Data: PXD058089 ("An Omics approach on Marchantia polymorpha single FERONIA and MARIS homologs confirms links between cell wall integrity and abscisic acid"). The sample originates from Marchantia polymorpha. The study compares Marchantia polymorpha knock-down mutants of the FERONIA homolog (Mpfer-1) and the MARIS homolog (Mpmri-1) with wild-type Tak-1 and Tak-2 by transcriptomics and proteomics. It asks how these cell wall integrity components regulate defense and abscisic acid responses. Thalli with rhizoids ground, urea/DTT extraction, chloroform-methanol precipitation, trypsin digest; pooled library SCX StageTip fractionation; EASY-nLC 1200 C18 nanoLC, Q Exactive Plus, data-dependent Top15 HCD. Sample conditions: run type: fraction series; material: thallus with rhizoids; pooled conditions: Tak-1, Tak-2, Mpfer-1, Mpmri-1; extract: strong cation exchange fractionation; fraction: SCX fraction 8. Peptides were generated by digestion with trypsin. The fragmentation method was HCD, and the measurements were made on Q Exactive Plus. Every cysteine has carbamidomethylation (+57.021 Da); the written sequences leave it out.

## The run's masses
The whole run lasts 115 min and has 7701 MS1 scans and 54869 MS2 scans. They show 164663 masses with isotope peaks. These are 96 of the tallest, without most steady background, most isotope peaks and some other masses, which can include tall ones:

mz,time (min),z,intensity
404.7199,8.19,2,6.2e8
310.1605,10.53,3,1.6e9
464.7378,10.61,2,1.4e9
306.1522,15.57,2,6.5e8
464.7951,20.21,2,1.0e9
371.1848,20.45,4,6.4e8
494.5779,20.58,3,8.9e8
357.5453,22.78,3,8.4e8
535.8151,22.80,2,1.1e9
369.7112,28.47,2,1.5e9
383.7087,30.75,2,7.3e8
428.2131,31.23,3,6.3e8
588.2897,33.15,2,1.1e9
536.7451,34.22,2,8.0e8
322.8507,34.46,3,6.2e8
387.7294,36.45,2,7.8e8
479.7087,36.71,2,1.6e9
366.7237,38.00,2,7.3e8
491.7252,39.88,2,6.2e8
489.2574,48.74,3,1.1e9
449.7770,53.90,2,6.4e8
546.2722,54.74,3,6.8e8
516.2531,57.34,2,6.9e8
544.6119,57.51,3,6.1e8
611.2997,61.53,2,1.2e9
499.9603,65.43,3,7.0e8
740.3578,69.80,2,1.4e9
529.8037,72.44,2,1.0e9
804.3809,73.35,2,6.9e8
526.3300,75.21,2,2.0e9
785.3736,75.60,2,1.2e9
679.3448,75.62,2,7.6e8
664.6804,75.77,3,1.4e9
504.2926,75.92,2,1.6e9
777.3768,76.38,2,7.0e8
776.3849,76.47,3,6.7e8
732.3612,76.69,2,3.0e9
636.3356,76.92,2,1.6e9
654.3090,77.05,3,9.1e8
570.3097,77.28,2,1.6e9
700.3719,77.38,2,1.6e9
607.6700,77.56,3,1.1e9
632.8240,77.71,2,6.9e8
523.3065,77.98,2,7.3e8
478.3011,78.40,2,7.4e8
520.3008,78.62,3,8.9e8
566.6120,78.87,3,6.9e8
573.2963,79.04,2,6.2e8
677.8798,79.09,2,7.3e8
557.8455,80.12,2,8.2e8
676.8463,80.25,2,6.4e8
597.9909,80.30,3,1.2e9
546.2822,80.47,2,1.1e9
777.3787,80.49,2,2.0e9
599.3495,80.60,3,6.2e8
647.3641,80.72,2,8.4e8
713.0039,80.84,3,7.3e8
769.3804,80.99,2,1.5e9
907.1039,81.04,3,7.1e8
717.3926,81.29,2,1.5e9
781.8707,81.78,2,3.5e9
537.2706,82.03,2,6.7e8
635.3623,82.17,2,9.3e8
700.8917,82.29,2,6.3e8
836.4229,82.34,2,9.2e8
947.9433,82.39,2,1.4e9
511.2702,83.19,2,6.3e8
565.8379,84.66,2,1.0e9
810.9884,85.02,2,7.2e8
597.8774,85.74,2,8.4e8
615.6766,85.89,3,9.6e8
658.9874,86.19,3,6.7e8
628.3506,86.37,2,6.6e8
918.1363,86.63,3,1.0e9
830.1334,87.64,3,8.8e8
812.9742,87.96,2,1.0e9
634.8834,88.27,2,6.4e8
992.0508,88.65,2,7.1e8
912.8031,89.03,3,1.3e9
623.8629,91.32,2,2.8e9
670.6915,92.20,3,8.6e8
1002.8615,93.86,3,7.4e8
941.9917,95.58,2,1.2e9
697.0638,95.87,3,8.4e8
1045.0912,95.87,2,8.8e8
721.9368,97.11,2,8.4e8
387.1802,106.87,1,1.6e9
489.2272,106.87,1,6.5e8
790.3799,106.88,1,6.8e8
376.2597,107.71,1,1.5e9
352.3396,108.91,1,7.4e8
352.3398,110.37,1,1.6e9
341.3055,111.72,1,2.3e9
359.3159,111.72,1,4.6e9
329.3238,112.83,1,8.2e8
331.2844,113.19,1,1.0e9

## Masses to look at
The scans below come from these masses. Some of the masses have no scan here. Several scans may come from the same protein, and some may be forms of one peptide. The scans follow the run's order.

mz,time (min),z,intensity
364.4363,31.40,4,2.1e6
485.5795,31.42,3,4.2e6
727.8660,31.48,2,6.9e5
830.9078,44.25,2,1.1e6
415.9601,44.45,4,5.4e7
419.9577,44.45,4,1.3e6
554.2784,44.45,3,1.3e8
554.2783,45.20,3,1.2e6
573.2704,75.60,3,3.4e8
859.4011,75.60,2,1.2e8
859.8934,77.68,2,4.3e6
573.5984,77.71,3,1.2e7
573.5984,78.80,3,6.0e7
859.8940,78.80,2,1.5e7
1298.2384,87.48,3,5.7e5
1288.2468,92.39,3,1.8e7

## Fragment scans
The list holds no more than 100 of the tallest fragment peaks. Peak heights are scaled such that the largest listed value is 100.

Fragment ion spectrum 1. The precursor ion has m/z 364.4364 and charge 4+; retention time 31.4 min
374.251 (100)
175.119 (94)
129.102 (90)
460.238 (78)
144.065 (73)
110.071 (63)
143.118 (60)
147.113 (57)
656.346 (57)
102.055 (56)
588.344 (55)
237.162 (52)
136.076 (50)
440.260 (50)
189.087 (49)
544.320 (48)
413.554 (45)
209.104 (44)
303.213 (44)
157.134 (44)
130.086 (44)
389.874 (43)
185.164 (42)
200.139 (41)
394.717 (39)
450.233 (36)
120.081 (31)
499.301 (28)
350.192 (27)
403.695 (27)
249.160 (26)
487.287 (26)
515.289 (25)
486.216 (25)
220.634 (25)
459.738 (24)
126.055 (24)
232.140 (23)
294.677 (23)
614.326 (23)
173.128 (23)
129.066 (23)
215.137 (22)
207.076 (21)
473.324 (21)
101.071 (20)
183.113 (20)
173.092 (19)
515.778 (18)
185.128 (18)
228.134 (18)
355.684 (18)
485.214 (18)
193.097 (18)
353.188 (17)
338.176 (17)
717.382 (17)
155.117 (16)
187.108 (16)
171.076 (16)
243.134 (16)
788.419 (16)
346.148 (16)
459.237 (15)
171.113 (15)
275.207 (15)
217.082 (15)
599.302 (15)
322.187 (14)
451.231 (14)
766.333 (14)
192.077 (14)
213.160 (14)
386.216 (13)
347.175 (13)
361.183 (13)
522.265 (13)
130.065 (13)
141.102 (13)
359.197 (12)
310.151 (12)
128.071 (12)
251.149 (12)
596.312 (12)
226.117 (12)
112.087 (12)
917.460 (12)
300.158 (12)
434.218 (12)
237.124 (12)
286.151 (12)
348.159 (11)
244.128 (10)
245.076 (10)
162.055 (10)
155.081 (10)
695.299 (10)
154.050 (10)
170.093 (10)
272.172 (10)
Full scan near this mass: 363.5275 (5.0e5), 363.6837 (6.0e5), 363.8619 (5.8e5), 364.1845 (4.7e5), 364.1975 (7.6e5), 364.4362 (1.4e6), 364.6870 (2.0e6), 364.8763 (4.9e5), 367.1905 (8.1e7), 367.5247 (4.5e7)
Leading candidate: DTAHIEAEDVAKR
P(correct): 99%
Protein: Glycine cleavage system P protein (AXG93_1062s1130, A0A176W5Y8)
Annotated peaks: 102.055 imm. E, 110.071 imm. H, 112.087 imm. R-NH3, 175.119 y1, 189.087 a2, 217.082 b2, 237.162 y4^2, 294.677 y5^2, 303.213 y2, 310.151 internal TAH, 322.187 internal AHI, 350.192 y6-H2O^2, 359.197 y6^2, 374.251 y3, 389.874 y10^3, 394.717 y7^2, 413.554 y11^3, 450.233 y8-H2O^2, 451.231 internal AHIE, 459.237 y8^2, 473.324 y4, 515.778 y9^2, 588.344 y5, 717.382 y6, 788.419 y7, 917.460 y8

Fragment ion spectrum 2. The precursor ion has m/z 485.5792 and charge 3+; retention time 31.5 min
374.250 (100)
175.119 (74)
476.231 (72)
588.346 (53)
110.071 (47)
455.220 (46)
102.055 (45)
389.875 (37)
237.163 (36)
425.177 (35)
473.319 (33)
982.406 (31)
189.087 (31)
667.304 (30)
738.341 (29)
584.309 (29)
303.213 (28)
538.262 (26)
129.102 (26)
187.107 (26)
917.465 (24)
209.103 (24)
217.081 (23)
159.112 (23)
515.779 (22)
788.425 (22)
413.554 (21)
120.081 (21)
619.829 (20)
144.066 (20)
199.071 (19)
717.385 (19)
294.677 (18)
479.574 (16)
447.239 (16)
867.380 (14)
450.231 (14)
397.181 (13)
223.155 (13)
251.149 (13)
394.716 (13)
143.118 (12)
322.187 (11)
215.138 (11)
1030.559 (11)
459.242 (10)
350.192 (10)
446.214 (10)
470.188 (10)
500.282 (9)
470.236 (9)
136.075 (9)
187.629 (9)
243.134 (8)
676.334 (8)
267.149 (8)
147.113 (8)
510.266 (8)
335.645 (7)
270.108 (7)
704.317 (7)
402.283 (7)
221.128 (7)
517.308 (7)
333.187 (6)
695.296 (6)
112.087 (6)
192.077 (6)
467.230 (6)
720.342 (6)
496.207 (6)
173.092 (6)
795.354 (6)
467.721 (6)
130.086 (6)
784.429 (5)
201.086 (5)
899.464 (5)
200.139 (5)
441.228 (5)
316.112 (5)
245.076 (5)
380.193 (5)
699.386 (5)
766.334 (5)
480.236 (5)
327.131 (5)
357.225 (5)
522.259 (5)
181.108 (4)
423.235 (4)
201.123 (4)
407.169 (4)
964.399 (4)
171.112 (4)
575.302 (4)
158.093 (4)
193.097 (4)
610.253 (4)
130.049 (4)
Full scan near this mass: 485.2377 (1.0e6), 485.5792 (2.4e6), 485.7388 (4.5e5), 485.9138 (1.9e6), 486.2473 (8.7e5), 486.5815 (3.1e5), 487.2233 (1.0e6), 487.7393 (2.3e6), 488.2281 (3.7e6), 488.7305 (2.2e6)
Same neutral mass as scan 1, in a different charge state and at about the same time. The peaks in common include scan 1's y6, y7, y7^2, y8, y8^2, y9^2, y10^3 and y11^3.
Leading candidate: DTAHIEAEDVAKR
P(correct): 99%
Protein: Glycine cleavage system P protein (AXG93_1062s1130, A0A176W5Y8)
Annotated peaks: 102.055 imm. E, 110.071 imm. H, 112.087 imm. R-NH3, 143.118 internal VA-CO, 158.093 y1-NH3, 171.112 internal VA, 173.092 internal TA, 175.119 y1, 181.108 internal AH-CO, 187.629 y3^2, 189.087 a2, 199.071 b2-H2O, 200.139 internal AK, 201.086 internal EA, 209.103 internal AH, 215.138 internal IE-CO, 217.081 b2, 223.155 internal HI-CO, 237.163 y4^2, 243.134 internal IE, 245.076 internal ED, 251.149 internal HI, 270.108 b3-H2O, 294.677 y5^2, 303.213 y2, 316.112 internal AED, 322.187 internal AHI, 350.192 y6-H2O^2, 357.225 y3-NH3, 374.250 y3, 380.193 internal HIE, 389.875 y10^3, 394.716 y7^2, 397.181 a4, 407.169 b4-H2O, 413.554 y11^3, 423.235 internal TAHI, 425.177 b4, 447.239 y12^3, 450.231 y8-H2O^2, 459.242 y8^2, 473.319 y4, 479.574 parent-H2O^3, 510.266 a5, 515.779 y9^2, 538.262 b5, 575.302 y10-H2O^2, 584.309 y10^2, 588.346 y5, 619.829 y11^2, 667.304 b6, 717.385 y6, 738.341 b7, 788.425 y7, 867.380 b8, 899.464 y8-H2O, 917.465 y8, 964.399 b9-H2O, 982.406 b9, 1030.559 y9

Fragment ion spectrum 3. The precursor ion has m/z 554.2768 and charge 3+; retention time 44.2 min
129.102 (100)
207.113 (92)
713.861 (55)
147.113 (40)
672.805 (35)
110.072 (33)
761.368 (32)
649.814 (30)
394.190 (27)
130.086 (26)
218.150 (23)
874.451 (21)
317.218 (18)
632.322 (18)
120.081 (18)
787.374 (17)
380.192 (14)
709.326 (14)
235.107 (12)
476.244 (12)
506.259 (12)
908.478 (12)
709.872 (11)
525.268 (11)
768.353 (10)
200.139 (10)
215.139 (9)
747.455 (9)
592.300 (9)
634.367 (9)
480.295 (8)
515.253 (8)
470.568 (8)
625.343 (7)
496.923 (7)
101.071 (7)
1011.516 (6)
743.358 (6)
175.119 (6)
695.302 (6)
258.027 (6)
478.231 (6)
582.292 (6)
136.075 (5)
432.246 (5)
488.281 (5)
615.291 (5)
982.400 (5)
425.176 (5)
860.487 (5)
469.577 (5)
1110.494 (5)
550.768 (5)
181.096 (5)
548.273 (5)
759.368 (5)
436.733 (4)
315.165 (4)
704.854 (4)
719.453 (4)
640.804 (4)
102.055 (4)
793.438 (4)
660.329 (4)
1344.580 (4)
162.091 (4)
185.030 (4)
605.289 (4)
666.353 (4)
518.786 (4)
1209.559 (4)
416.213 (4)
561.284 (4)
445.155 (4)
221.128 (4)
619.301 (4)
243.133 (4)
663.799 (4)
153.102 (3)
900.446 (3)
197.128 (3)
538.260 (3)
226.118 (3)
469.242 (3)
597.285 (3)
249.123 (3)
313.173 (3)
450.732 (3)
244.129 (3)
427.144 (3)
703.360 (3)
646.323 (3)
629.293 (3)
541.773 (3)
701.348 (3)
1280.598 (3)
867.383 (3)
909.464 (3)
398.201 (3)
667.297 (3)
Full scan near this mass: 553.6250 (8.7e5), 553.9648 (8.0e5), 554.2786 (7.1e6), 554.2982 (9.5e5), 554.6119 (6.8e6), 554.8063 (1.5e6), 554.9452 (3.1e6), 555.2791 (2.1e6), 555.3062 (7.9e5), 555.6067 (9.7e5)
Leading candidate: SFKDTAHIEAEDVAK
P(correct): 99%
Protein: Glycine cleavage system P protein (AXG93_1062s1130, A0A176W5Y8)
Annotated peaks: 102.055 imm. E, 110.072 imm. H, 120.081 imm. F, 129.102 y1-H2O, 130.086 y1-NH3, 147.113 y1, 200.139 y2-H2O, 207.113 a2, 215.139 internal IE-CO, 218.150 y2, 235.107 b2, 243.133 internal IE, 244.129 internal KD, 317.218 y3, 380.192 internal HIE, 394.190 b7^2, 416.213 internal KDTA, 425.176 internal DTAH, 432.246 y4, 445.155 internal EAED, 450.732 b8^2, 476.244 y13^3, 478.231 b4, 506.259 y9^2, 515.253 b9^2, 525.268 y14^3, 541.773 y10^2, 548.273 parent-H2O^3, 550.768 b10^2, 561.284 y5, 592.300 y11^2, 615.291 b11^2, 632.322 y6, 640.804 y12-H2O^2, 649.814 y12^2, 663.799 b12-H2O^2, 672.805 b12^2, 704.854 y13-H2O^2, 713.861 y13^2, 743.358 y7-H2O, 761.368 y7, 787.374 b7, 874.451 y8, 1011.516 y9, 1280.598 y12-H2O

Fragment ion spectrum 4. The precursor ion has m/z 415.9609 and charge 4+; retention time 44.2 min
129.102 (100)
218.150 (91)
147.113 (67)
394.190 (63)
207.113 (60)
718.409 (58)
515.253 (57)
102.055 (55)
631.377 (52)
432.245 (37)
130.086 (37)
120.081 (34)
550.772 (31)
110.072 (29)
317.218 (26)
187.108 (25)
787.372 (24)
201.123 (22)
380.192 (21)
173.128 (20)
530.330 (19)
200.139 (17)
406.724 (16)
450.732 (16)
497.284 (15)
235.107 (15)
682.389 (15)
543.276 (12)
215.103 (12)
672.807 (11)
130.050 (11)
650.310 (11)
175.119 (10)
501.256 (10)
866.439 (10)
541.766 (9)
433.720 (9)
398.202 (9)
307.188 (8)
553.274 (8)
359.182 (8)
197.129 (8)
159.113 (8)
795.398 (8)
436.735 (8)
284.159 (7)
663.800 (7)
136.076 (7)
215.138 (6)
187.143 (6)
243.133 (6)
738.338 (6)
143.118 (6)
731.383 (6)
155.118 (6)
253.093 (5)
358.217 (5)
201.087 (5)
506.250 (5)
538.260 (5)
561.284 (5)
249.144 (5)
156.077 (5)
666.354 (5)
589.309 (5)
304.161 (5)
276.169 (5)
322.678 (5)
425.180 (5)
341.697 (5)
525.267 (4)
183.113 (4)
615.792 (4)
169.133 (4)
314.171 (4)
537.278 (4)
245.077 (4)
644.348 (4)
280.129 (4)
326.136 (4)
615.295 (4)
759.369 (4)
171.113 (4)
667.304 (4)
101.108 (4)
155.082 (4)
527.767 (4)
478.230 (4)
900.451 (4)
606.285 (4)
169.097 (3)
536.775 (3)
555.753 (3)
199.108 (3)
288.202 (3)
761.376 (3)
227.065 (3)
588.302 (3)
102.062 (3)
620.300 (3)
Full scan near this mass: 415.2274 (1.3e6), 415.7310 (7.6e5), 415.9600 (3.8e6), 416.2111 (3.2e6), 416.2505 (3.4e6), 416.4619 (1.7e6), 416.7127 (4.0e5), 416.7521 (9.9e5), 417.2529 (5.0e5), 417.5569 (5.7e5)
Same neutral mass as scan 3, in a different charge state and at about the same time. The peaks in common include scan 3's b11^2, b12^2, y1, y2, y3, y4, y5 and y14^3.
Leading candidate: SFKDTAHIEAEDVAK
P(correct): 99%
Protein: Glycine cleavage system P protein (AXG93_1062s1130, A0A176W5Y8)
Annotated peaks: 101.108 imm. K, 102.055 imm. E, 110.072 imm. H, 120.081 imm. F, 129.102 y1-H2O, 130.086 y1-NH3, 143.118 internal VA-CO, 147.113 y1, 159.113 y3^2, 171.113 internal VA, 187.108 internal DV-CO, 200.139 y2-H2O, 201.087 internal EA, 201.123 y2-NH3, 207.113 a2, 215.103 internal DV, 215.138 internal IE-CO, 218.150 y2, 227.065 internal ED-H2O, 235.107 b2, 243.133 internal IE, 245.077 internal ED, 276.169 internal FK, 314.171 internal IEA, 317.218 y3, 380.192 internal HIE, 394.190 b7^2, 425.180 internal DTAH, 432.245 y4, 450.732 b8^2, 478.230 b4, 515.253 b9^2, 525.267 y14^3, 541.766 b10-H2O^2, 543.276 y5-H2O, 550.772 b10^2, 561.284 y5, 606.285 b11-H2O^2, 615.295 b11^2, 615.792 b11^2 M+1, 650.310 b6, 663.800 b12-H2O^2, 672.807 b12^2, 787.372 b7, 900.451 b8

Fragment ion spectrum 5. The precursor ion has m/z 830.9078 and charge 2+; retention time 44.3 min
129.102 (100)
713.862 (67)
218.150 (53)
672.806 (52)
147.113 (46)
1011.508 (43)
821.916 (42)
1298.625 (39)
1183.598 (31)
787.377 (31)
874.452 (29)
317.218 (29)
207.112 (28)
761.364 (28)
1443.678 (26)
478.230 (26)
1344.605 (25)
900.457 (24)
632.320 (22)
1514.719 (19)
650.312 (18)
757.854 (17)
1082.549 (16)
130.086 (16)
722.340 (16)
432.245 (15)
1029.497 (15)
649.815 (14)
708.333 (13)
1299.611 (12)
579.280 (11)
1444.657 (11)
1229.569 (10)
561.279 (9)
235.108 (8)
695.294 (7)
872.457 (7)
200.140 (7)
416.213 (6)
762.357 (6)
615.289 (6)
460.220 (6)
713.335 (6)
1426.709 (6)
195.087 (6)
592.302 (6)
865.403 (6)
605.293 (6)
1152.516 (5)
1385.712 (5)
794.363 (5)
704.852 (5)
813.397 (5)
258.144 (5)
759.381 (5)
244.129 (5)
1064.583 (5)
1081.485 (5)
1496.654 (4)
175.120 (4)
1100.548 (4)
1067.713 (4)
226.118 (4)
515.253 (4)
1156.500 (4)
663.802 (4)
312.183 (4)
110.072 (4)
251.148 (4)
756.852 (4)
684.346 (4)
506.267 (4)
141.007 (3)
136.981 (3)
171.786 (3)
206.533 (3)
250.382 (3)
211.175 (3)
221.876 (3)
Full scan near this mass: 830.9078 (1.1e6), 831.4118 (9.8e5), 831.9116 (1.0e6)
The same neutral mass as scan 3, at another charge and at about the same time. Shared peaks include that scan's y5, y6, y7, y8, y9, y11^2, y12^2 and y13^2.
Leading candidate: SFKDTAHIEAEDVAK
P(correct): 90%
Protein: Glycine cleavage system P protein (AXG93_1062s1130, A0A176W5Y8)
Annotated peaks: 110.072 imm. H, 129.102 y1-H2O, 130.086 y1-NH3, 147.113 y1, 200.140 y2-H2O, 207.112 a2, 218.150 y2, 235.108 b2, 244.129 internal KD, 251.148 internal HI, 317.218 y3, 416.213 internal KDTA, 432.245 y4, 460.220 b4-H2O, 478.230 b4, 515.253 b9^2, 561.279 y5, 579.280 b5, 592.302 y11^2, 615.289 b11^2, 632.320 y6, 649.815 y12^2, 650.312 b6, 663.802 b12-H2O^2, 672.806 b12^2, 704.852 y13-H2O^2, 713.335 b13-H2O^2, 713.862 y13^2, 722.340 b13^2, 757.854 b14^2, 759.381 a7, 761.364 y7, 787.377 b7, 821.916 parent-H2O^2, 872.457 a8, 874.452 y8, 900.457 b8, 1011.508 y9, 1029.497 b9, 1082.549 y10, 1100.548 b10, 1183.598 y11, 1229.569 b11, 1298.625 y12, 1344.605 b12, 1426.709 y13, 1443.678 b13, 1514.719 b14

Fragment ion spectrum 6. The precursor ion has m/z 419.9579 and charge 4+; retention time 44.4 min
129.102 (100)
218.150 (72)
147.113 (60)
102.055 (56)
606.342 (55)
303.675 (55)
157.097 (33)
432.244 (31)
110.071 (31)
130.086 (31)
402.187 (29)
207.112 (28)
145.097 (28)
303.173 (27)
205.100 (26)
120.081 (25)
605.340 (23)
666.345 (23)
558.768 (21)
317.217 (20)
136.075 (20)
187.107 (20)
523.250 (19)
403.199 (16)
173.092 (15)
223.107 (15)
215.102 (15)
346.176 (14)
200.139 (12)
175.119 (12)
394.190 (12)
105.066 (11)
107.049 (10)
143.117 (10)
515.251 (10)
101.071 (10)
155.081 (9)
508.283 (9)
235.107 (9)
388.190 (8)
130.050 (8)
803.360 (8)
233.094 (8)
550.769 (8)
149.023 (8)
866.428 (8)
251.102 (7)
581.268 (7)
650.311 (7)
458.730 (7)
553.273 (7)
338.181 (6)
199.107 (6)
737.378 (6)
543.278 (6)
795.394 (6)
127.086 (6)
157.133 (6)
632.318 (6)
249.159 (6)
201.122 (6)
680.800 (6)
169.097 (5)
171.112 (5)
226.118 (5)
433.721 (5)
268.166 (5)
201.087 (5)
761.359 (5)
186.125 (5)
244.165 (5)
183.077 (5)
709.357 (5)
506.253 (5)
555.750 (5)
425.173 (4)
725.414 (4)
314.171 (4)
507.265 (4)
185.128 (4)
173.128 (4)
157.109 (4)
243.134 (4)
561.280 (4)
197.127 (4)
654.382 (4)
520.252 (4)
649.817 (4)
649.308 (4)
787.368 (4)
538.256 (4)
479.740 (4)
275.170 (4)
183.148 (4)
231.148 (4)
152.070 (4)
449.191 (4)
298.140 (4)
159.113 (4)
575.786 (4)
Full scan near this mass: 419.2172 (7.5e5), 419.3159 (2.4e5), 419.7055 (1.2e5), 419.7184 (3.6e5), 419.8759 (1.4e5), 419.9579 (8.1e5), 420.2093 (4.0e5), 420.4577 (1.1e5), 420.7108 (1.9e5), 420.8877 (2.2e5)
Leading candidate: unidentified

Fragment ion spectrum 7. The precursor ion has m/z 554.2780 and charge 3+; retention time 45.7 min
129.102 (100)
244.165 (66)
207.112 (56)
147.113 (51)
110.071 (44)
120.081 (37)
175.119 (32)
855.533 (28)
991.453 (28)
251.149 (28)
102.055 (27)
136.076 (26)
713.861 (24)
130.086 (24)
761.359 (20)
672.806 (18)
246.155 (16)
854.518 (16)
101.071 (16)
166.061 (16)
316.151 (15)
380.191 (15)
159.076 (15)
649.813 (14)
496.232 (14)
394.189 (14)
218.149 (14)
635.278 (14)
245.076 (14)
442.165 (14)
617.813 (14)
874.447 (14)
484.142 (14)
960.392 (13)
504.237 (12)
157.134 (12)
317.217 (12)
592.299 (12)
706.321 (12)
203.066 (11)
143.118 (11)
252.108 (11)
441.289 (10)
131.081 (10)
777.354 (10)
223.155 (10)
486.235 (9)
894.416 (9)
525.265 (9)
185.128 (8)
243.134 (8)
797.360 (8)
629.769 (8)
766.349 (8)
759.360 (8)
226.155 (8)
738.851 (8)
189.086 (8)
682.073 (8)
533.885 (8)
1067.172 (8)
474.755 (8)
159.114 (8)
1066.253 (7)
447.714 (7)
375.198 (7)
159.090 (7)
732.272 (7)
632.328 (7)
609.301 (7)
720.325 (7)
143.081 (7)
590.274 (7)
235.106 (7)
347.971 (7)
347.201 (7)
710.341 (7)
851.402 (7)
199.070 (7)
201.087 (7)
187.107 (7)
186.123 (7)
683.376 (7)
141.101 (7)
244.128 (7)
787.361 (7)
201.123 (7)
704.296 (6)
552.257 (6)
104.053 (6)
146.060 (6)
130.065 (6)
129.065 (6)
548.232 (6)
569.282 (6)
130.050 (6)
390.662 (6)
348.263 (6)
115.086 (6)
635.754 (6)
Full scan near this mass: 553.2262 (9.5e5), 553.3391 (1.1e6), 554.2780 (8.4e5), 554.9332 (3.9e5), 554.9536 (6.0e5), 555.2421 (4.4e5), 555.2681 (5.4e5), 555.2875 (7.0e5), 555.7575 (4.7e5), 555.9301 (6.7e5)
The same neutral mass as scan 4, at another charge. The peaks in common include scan 4's b7, b7^2, b12^2, y1, y2, y3, y3^2 and y14^3.
Leading candidate: SFKDTAHIEAEDVAK
P(correct): 99%
Protein: Glycine cleavage system P protein (AXG93_1062s1130, A0A176W5Y8)
Annotated peaks: 102.055 imm. E, 110.071 imm. H, 120.081 imm. F, 129.102 y1-H2O, 130.086 y1-NH3, 147.113 y1, 159.114 y3^2, 201.123 y2-NH3, 207.112 a2, 218.149 y2, 235.106 b2, 317.217 y3, 380.191 internal HIE, 394.189 b7^2, 525.265 y14^3, 592.299 y11^2, 632.328 y6, 649.813 y12^2, 672.806 b12^2, 713.861 y13^2, 761.359 y7, 787.361 b7, 874.447 y8

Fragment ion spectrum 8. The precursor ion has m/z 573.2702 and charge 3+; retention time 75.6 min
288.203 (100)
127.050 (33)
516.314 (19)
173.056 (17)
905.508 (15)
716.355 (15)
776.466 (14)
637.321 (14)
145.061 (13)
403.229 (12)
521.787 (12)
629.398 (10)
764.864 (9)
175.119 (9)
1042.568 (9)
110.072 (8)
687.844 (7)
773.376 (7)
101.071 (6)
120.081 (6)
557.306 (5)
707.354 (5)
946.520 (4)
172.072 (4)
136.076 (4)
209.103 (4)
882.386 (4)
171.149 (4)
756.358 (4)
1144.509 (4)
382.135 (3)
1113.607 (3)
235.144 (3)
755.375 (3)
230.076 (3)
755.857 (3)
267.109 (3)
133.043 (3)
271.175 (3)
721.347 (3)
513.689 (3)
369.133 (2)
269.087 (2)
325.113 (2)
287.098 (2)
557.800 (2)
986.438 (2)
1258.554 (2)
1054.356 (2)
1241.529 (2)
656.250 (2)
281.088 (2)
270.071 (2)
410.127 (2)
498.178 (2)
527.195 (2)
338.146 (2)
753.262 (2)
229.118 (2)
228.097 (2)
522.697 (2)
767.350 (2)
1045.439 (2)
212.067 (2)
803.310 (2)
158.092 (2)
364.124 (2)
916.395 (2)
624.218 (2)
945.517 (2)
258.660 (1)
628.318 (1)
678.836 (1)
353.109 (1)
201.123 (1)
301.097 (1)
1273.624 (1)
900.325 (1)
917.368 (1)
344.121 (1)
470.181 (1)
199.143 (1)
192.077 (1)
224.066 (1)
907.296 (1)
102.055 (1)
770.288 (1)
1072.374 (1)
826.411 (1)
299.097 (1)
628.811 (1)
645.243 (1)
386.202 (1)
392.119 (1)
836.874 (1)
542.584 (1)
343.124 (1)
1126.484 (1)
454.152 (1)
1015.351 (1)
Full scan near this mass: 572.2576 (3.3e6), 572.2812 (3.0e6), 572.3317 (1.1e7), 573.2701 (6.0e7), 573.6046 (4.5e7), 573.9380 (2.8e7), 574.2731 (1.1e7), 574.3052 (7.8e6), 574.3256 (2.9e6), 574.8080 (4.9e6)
Leading candidate: GDNGTCAHEFIIDLR
P(correct): 99%
Protein: Glycine cleavage system P protein (AXG93_1062s1130, A0A176W5Y8)
Annotated peaks: 102.055 imm. E, 110.072 imm. H, 120.081 imm. F, 133.043 imm. C(cam), 145.061 a2, 158.092 y1-NH3, 172.072 internal NG, 173.056 b2, 175.119 y1, 201.123 internal ID-CO, 209.103 internal AH, 229.118 internal ID, 230.076 internal DN, 258.660 y4^2, 267.109 internal HE, 269.087 b3-H2O, 270.071 b3-NH3, 271.175 y2-NH3, 287.098 b3, 288.203 y2, 338.146 internal AHE, 344.121 b4, 369.133 internal CAH, 386.202 y3-NH3, 403.229 y3, 470.181 internal TCAH, 498.178 internal CAHE, 516.314 y4, 521.787 y8^2, 557.306 y9^2, 628.318 y10-H2O^2, 628.811 y10-NH3^2, 629.398 y5, 637.321 y10^2, 678.836 y11-H2O^2, 687.844 y11^2, 707.354 y12-H2O^2, 716.355 y12^2, 764.864 y13-NH3^2, 773.376 y13^2, 776.466 y6, 905.508 y7, 1042.568 y8, 1072.374 b10-NH3, 1113.607 y9, 1273.624 y10

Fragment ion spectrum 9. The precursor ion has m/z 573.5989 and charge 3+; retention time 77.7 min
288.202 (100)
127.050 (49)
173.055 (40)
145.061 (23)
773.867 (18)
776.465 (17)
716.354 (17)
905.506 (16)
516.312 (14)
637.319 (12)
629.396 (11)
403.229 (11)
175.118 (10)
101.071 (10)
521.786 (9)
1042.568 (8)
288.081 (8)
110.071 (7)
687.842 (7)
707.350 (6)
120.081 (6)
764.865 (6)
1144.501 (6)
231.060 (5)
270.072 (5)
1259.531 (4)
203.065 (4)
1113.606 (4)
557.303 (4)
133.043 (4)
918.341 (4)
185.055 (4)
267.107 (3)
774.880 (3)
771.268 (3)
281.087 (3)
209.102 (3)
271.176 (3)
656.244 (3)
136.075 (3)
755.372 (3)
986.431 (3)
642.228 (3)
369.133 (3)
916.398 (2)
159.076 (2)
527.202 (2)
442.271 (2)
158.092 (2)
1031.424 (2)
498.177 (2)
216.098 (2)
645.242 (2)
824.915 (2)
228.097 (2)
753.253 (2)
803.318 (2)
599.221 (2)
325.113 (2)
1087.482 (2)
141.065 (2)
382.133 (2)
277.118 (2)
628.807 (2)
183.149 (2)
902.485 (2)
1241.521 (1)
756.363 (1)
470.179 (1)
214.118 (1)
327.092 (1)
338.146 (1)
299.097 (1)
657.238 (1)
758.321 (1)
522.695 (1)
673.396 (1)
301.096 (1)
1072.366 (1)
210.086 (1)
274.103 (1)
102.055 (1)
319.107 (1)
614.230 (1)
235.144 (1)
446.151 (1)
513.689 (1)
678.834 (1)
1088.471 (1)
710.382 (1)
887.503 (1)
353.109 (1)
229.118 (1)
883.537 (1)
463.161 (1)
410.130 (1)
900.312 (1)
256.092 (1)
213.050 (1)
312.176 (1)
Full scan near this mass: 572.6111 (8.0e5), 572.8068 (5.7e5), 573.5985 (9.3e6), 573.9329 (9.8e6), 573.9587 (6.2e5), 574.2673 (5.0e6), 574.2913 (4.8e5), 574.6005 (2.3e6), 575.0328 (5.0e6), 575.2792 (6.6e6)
Relative to scan 8, this peptide measures about 0.99 Da heavier. Shared peaks include that scan's y7, y8, y8^2, y9, y9^2, y10^2, y11^2 and y12^2. Moved by the same mass, divided by the ion's charge: scan 8's b3 to 288.081, y13^2 to 773.867.
Leading candidate: GDN[Deamidated]GTCAHEFIIDLR
P(correct): 99%
Protein: Glycine cleavage system P protein (AXG93_1062s1130, A0A176W5Y8)
Annotated peaks: 102.055 imm. E, 110.071 imm. H, 120.081 imm. F, 133.043 imm. C(cam), 141.065 internal GT-H2O, 145.061 a2, 158.092 y1-NH3, 159.076 internal GT, 173.055 b2, 175.118 y1, 203.065 internal DN[Deamidated]-CO, 209.102 internal AH, 229.118 internal ID, 231.060 internal DN[Deamidated], 256.092 internal N[Deamidated]GT-H2O, 267.107 internal HE, 270.072 b3-H2O, 271.176 y2-NH3, 274.103 internal N[Deamidated]GT, 277.118 internal EF, 288.081 b3, 288.202 y2, 301.096 internal GTC-H2O, 319.107 internal GTC, 327.092 b4-H2O, 338.146 internal AHE, 369.133 internal CAH, 403.229 y3, 446.151 b5, 463.161 b9-H2O^2, 470.179 internal TCAH, 498.177 internal CAHE, 516.312 y4, 521.786 y8^2, 557.303 y9^2, 628.807 y10-NH3^2, 629.396 y5, 637.319 y10^2, 678.834 y11-H2O^2, 687.842 y11^2, 707.350 y12-H2O^2, 716.354 y12^2, 764.865 y13-H2O^2, 773.867 y13^2, 776.465 y6, 887.503 y7-H2O, 905.506 y7, 1042.568 y8, 1072.366 b10-H2O, 1113.606 y9

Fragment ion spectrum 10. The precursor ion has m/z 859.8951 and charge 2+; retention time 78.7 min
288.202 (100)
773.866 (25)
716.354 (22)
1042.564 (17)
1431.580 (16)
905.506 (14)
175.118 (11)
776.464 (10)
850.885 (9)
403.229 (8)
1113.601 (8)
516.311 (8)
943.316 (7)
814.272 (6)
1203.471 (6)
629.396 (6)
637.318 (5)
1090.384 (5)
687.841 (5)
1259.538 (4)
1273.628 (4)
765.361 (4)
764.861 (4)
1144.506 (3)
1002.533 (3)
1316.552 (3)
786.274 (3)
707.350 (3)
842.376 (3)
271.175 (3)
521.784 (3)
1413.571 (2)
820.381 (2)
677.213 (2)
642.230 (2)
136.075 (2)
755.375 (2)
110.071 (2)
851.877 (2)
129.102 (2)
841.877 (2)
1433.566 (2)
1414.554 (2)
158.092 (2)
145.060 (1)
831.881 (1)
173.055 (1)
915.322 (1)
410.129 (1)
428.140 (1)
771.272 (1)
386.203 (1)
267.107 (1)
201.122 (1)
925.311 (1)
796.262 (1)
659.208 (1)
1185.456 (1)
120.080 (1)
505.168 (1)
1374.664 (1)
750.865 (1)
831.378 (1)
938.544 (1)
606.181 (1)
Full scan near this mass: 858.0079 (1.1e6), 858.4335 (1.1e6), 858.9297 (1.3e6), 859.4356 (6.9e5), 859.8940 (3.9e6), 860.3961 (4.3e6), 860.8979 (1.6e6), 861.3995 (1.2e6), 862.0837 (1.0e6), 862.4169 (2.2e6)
The same neutral mass as scan 9, at another charge. Shared peaks include that scan's y7, y8, y8^2, y9, y10^2, y11^2, y12^2 and y13^2.
Leading candidate: GDN[Deamidated]GTCAHEFIIDLR
P(correct): 99%
Protein: Glycine cleavage system P protein (AXG93_1062s1130, A0A176W5Y8)
Annotated peaks: 110.071 imm. H, 120.080 imm. F, 145.060 a2, 158.092 y1-NH3, 173.055 b2, 175.118 y1, 267.107 internal HE, 271.175 y2-NH3, 288.202 y2, 386.203 y3-NH3, 403.229 y3, 428.140 b5-H2O, 516.311 y4, 521.784 y8^2, 606.181 b6, 629.396 y5, 637.318 y10^2, 659.208 b7-H2O, 677.213 b7, 687.841 y11^2, 707.350 y12-H2O^2, 716.354 y12^2, 764.861 y13-H2O^2, 765.361 y13-NH3^2, 773.866 y13^2, 776.464 y6, 796.262 b8-H2O, 814.272 b8, 831.378 y14^2, 831.881 y14^2 M+1, 850.885 parent-H2O^2, 905.506 y7, 915.322 a9, 925.311 b9-H2O, 943.316 b9, 1042.564 y8, 1090.384 b10, 1113.601 y9, 1185.456 b11-H2O, 1203.471 b11, 1273.628 y10, 1316.552 b12, 1413.571 b13-H2O, 1414.554 b13-NH3, 1431.580 b13

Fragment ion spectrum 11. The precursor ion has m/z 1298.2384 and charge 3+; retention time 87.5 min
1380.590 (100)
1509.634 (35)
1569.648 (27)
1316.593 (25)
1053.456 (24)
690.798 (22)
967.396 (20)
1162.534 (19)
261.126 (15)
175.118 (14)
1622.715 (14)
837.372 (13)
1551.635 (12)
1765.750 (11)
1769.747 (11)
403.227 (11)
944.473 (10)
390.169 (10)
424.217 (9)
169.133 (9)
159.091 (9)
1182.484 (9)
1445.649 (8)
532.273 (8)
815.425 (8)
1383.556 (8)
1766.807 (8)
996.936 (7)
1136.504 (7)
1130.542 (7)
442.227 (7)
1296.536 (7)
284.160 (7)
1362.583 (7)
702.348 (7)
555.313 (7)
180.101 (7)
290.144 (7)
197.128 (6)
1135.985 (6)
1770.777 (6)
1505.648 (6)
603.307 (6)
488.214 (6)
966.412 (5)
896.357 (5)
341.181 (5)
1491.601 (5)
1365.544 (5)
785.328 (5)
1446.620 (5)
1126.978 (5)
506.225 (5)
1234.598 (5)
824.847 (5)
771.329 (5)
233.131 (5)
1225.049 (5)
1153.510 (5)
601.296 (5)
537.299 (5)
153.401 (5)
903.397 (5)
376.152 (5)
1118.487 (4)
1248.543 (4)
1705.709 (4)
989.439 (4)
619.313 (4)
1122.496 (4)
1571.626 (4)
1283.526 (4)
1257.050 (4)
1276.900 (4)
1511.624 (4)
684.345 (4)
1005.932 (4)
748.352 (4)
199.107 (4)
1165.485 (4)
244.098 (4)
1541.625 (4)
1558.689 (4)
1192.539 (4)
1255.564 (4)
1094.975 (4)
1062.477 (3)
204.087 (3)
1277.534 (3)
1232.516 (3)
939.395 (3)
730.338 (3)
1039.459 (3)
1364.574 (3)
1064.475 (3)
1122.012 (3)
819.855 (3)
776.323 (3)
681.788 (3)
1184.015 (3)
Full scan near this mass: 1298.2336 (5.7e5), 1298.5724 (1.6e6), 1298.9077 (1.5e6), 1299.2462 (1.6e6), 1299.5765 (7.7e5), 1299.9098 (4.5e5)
Leading candidate: LM[Oxidation]DYGYHAPTMSWPVSGTLMIEPTESESM[Dioxidation]AELDR
P(correct): 45%
Competing matches: LM[Oxidation]DYGYHAPTMSWPVSGTLM[Dioxidation]IEPTESESMAELDR (confidence 40%)
Protein: Glycine cleavage system P protein (AXG93_1062s1130, A0A176W5Y8)
Annotated peaks, taking the likeliest candidate: 159.091 imm. W, 175.118 y1, 197.128 b2-CH4SO, 233.131 a2, 261.126 b2, 284.160 internal PVS, 290.144 y2, 341.181 internal PVSG, 376.152 b3, 403.227 y3, 442.227 internal PVSGT, 532.273 y4, 555.313 internal PVSGTL, 603.307 y5, 776.323 b13-H2O^2, 785.328 b13^2, 819.855 y14^2, 824.847 b14-H2O^2, 896.357 b7, 903.397 b8-CH4SO, 939.395 a8, 967.396 b8, 996.936 b18-H2O^2, 1005.932 b18^2, 1053.456 b19-H2O^2, 1062.477 b19^2, 1064.475 y19^2, 1153.510 y21-H2O^2, 1162.534 y21^2, 1165.485 b10, 1255.564 y22^2, 1276.900 parent-CH4SO^3, 1296.536 b11, 1365.544 b12-H2O, 1383.556 b12, 1505.648 b13-CH4SO, 1551.635 b13-H2O, 1558.689 y28-H2O^2, 1569.648 b13, 1765.750 b15, 1769.747 y15

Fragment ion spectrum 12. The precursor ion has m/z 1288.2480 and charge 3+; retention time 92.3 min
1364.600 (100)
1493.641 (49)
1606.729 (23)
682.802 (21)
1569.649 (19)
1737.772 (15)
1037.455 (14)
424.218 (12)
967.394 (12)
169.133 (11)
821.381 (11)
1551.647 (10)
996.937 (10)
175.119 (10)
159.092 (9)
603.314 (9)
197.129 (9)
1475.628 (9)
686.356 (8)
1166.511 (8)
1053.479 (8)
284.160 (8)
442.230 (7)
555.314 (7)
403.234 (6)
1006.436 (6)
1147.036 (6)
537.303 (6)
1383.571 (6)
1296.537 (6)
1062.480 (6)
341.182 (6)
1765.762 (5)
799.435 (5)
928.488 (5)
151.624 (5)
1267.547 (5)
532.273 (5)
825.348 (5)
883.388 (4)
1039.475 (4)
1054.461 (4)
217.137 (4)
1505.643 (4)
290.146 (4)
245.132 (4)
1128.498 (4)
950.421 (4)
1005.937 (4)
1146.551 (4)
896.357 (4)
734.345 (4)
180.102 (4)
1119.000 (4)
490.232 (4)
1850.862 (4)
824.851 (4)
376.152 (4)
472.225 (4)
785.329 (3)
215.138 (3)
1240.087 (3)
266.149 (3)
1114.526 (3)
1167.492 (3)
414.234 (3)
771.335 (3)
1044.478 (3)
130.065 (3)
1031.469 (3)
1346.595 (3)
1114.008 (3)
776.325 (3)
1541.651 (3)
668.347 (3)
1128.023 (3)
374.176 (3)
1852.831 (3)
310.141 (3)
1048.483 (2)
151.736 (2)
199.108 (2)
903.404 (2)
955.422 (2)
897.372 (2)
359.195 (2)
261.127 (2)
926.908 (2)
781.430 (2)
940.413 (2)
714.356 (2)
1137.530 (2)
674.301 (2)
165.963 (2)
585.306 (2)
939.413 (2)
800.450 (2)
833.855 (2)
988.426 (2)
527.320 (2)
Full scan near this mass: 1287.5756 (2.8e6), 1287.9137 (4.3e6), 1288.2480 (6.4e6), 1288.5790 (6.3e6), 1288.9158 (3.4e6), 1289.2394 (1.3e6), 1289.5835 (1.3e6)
Leading candidate: LM[Oxidation]DYGYHAPTMSWPVSGTLMIEPTESESMAELDR isolated at M+2
P(correct): 98%
Protein: Glycine cleavage system P protein (AXG93_1062s1130, A0A176W5Y8)
Annotated peaks: 159.092 imm. W, 175.119 y1, 197.129 b2-CH4SO, 199.108 internal PT, 215.138 internal TL, 217.137 internal LM-CO, 245.132 internal LM, 261.127 b2, 266.149 internal PVS-H2O, 284.160 internal PVS, 290.146 y2, 341.182 internal PVSG, 359.195 internal SGTL, 374.176 internal MIE, 376.152 b3, 403.234 y3, 442.230 internal PVSGT, 532.273 y4, 555.314 internal PVSGTL, 585.306 y5-H2O, 603.314 y5, 682.802 y12^2, 734.345 y6, 776.325 b13-H2O^2, 785.329 b13^2, 821.381 y7, 824.851 b14-H2O^2, 825.348 b14-H2O^2 M+1, 833.855 b14^2, 883.388 b15^2, 896.357 b7, 903.404 b8-CH4SO, 926.908 b16^2, 950.421 y8, 955.422 b17^2, 967.394 b8, 996.937 b18-H2O^2, 1005.937 b18^2, 1006.436 b18^2 M+1, 1037.455 y9, 1039.475 y19-H2O^2, 1048.483 y19^2, 1053.479 b19-H2O^2, 1062.480 b19^2, 1119.000 b20-H2O^2, 1137.530 y21-H2O^2, 1146.551 y21^2, 1166.511 y10, 1267.547 y11, 1296.537 b11, 1346.595 y12-H2O, 1364.600 y12, 1383.571 b12, 1475.628 y13-H2O, 1493.641 y13, 1505.643 b13-CH4SO, 1541.651 a13, 1551.647 b13-H2O, 1569.649 b13, 1606.729 y14, 1737.772 y15, 1765.762 b15, 1850.862 y16

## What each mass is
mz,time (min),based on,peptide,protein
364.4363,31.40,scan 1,DTAHIEAEDVAKR,Glycine cleavage system P protein (A0A176W5Y8)
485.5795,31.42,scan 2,DTAHIEAEDVAKR,Glycine cleavage system P protein (A0A176W5Y8)
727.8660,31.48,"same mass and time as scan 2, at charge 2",DTAHIEAEDVAKR,Glycine cleavage system P protein (A0A176W5Y8)
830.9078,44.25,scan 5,SFKDTAHIEAEDVAK,Glycine cleavage system P protein (A0A176W5Y8)
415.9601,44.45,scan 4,SFKDTAHIEAEDVAK,Glycine cleavage system P protein (A0A176W5Y8)
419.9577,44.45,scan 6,unknown,-
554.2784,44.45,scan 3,SFKDTAHIEAEDVAK,Glycine cleavage system P protein (A0A176W5Y8)
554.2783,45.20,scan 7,SFKDTAHIEAEDVAK,Glycine cleavage system P protein (A0A176W5Y8)
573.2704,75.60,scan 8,GDNGTCAHEFIIDLR,Glycine cleavage system P protein (A0A176W5Y8)
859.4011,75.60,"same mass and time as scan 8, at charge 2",GDNGTCAHEFIIDLR,Glycine cleavage system P protein (A0A176W5Y8)
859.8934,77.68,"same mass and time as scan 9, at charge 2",GDN[Deamidated]GTCAHEFIIDLR,Glycine cleavage system P protein (A0A176W5Y8)
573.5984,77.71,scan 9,GDN[Deamidated]GTCAHEFIIDLR,Glycine cleavage system P protein (A0A176W5Y8)
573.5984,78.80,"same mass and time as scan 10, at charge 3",GDN[Deamidated]GTCAHEFIIDLR,Glycine cleavage system P protein (A0A176W5Y8)
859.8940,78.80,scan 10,GDN[Deamidated]GTCAHEFIIDLR,Glycine cleavage system P protein (A0A176W5Y8)
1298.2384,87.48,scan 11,LM[Oxidation]DYGYHAPTMSWPVSGTLMIEPTESESM[Dioxidation]AELDR (site uncertain),Glycine cleavage system P protein (A0A176W5Y8)
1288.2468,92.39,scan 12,LM[Oxidation]DYGYHAPTMSWPVSGTLMIEPTESESMAELDR isolated at M+2,Glycine cleavage system P protein (A0A176W5Y8)

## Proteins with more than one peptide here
- Scans 1, 2, 3, 4, 5, 7, 8, 9, 10, 11 and 12: 4 peptides of Glycine cleavage system P protein (AXG93_1062s1130, A0A176W5Y8). These scans cover residues 883-947 of its 1043 residues.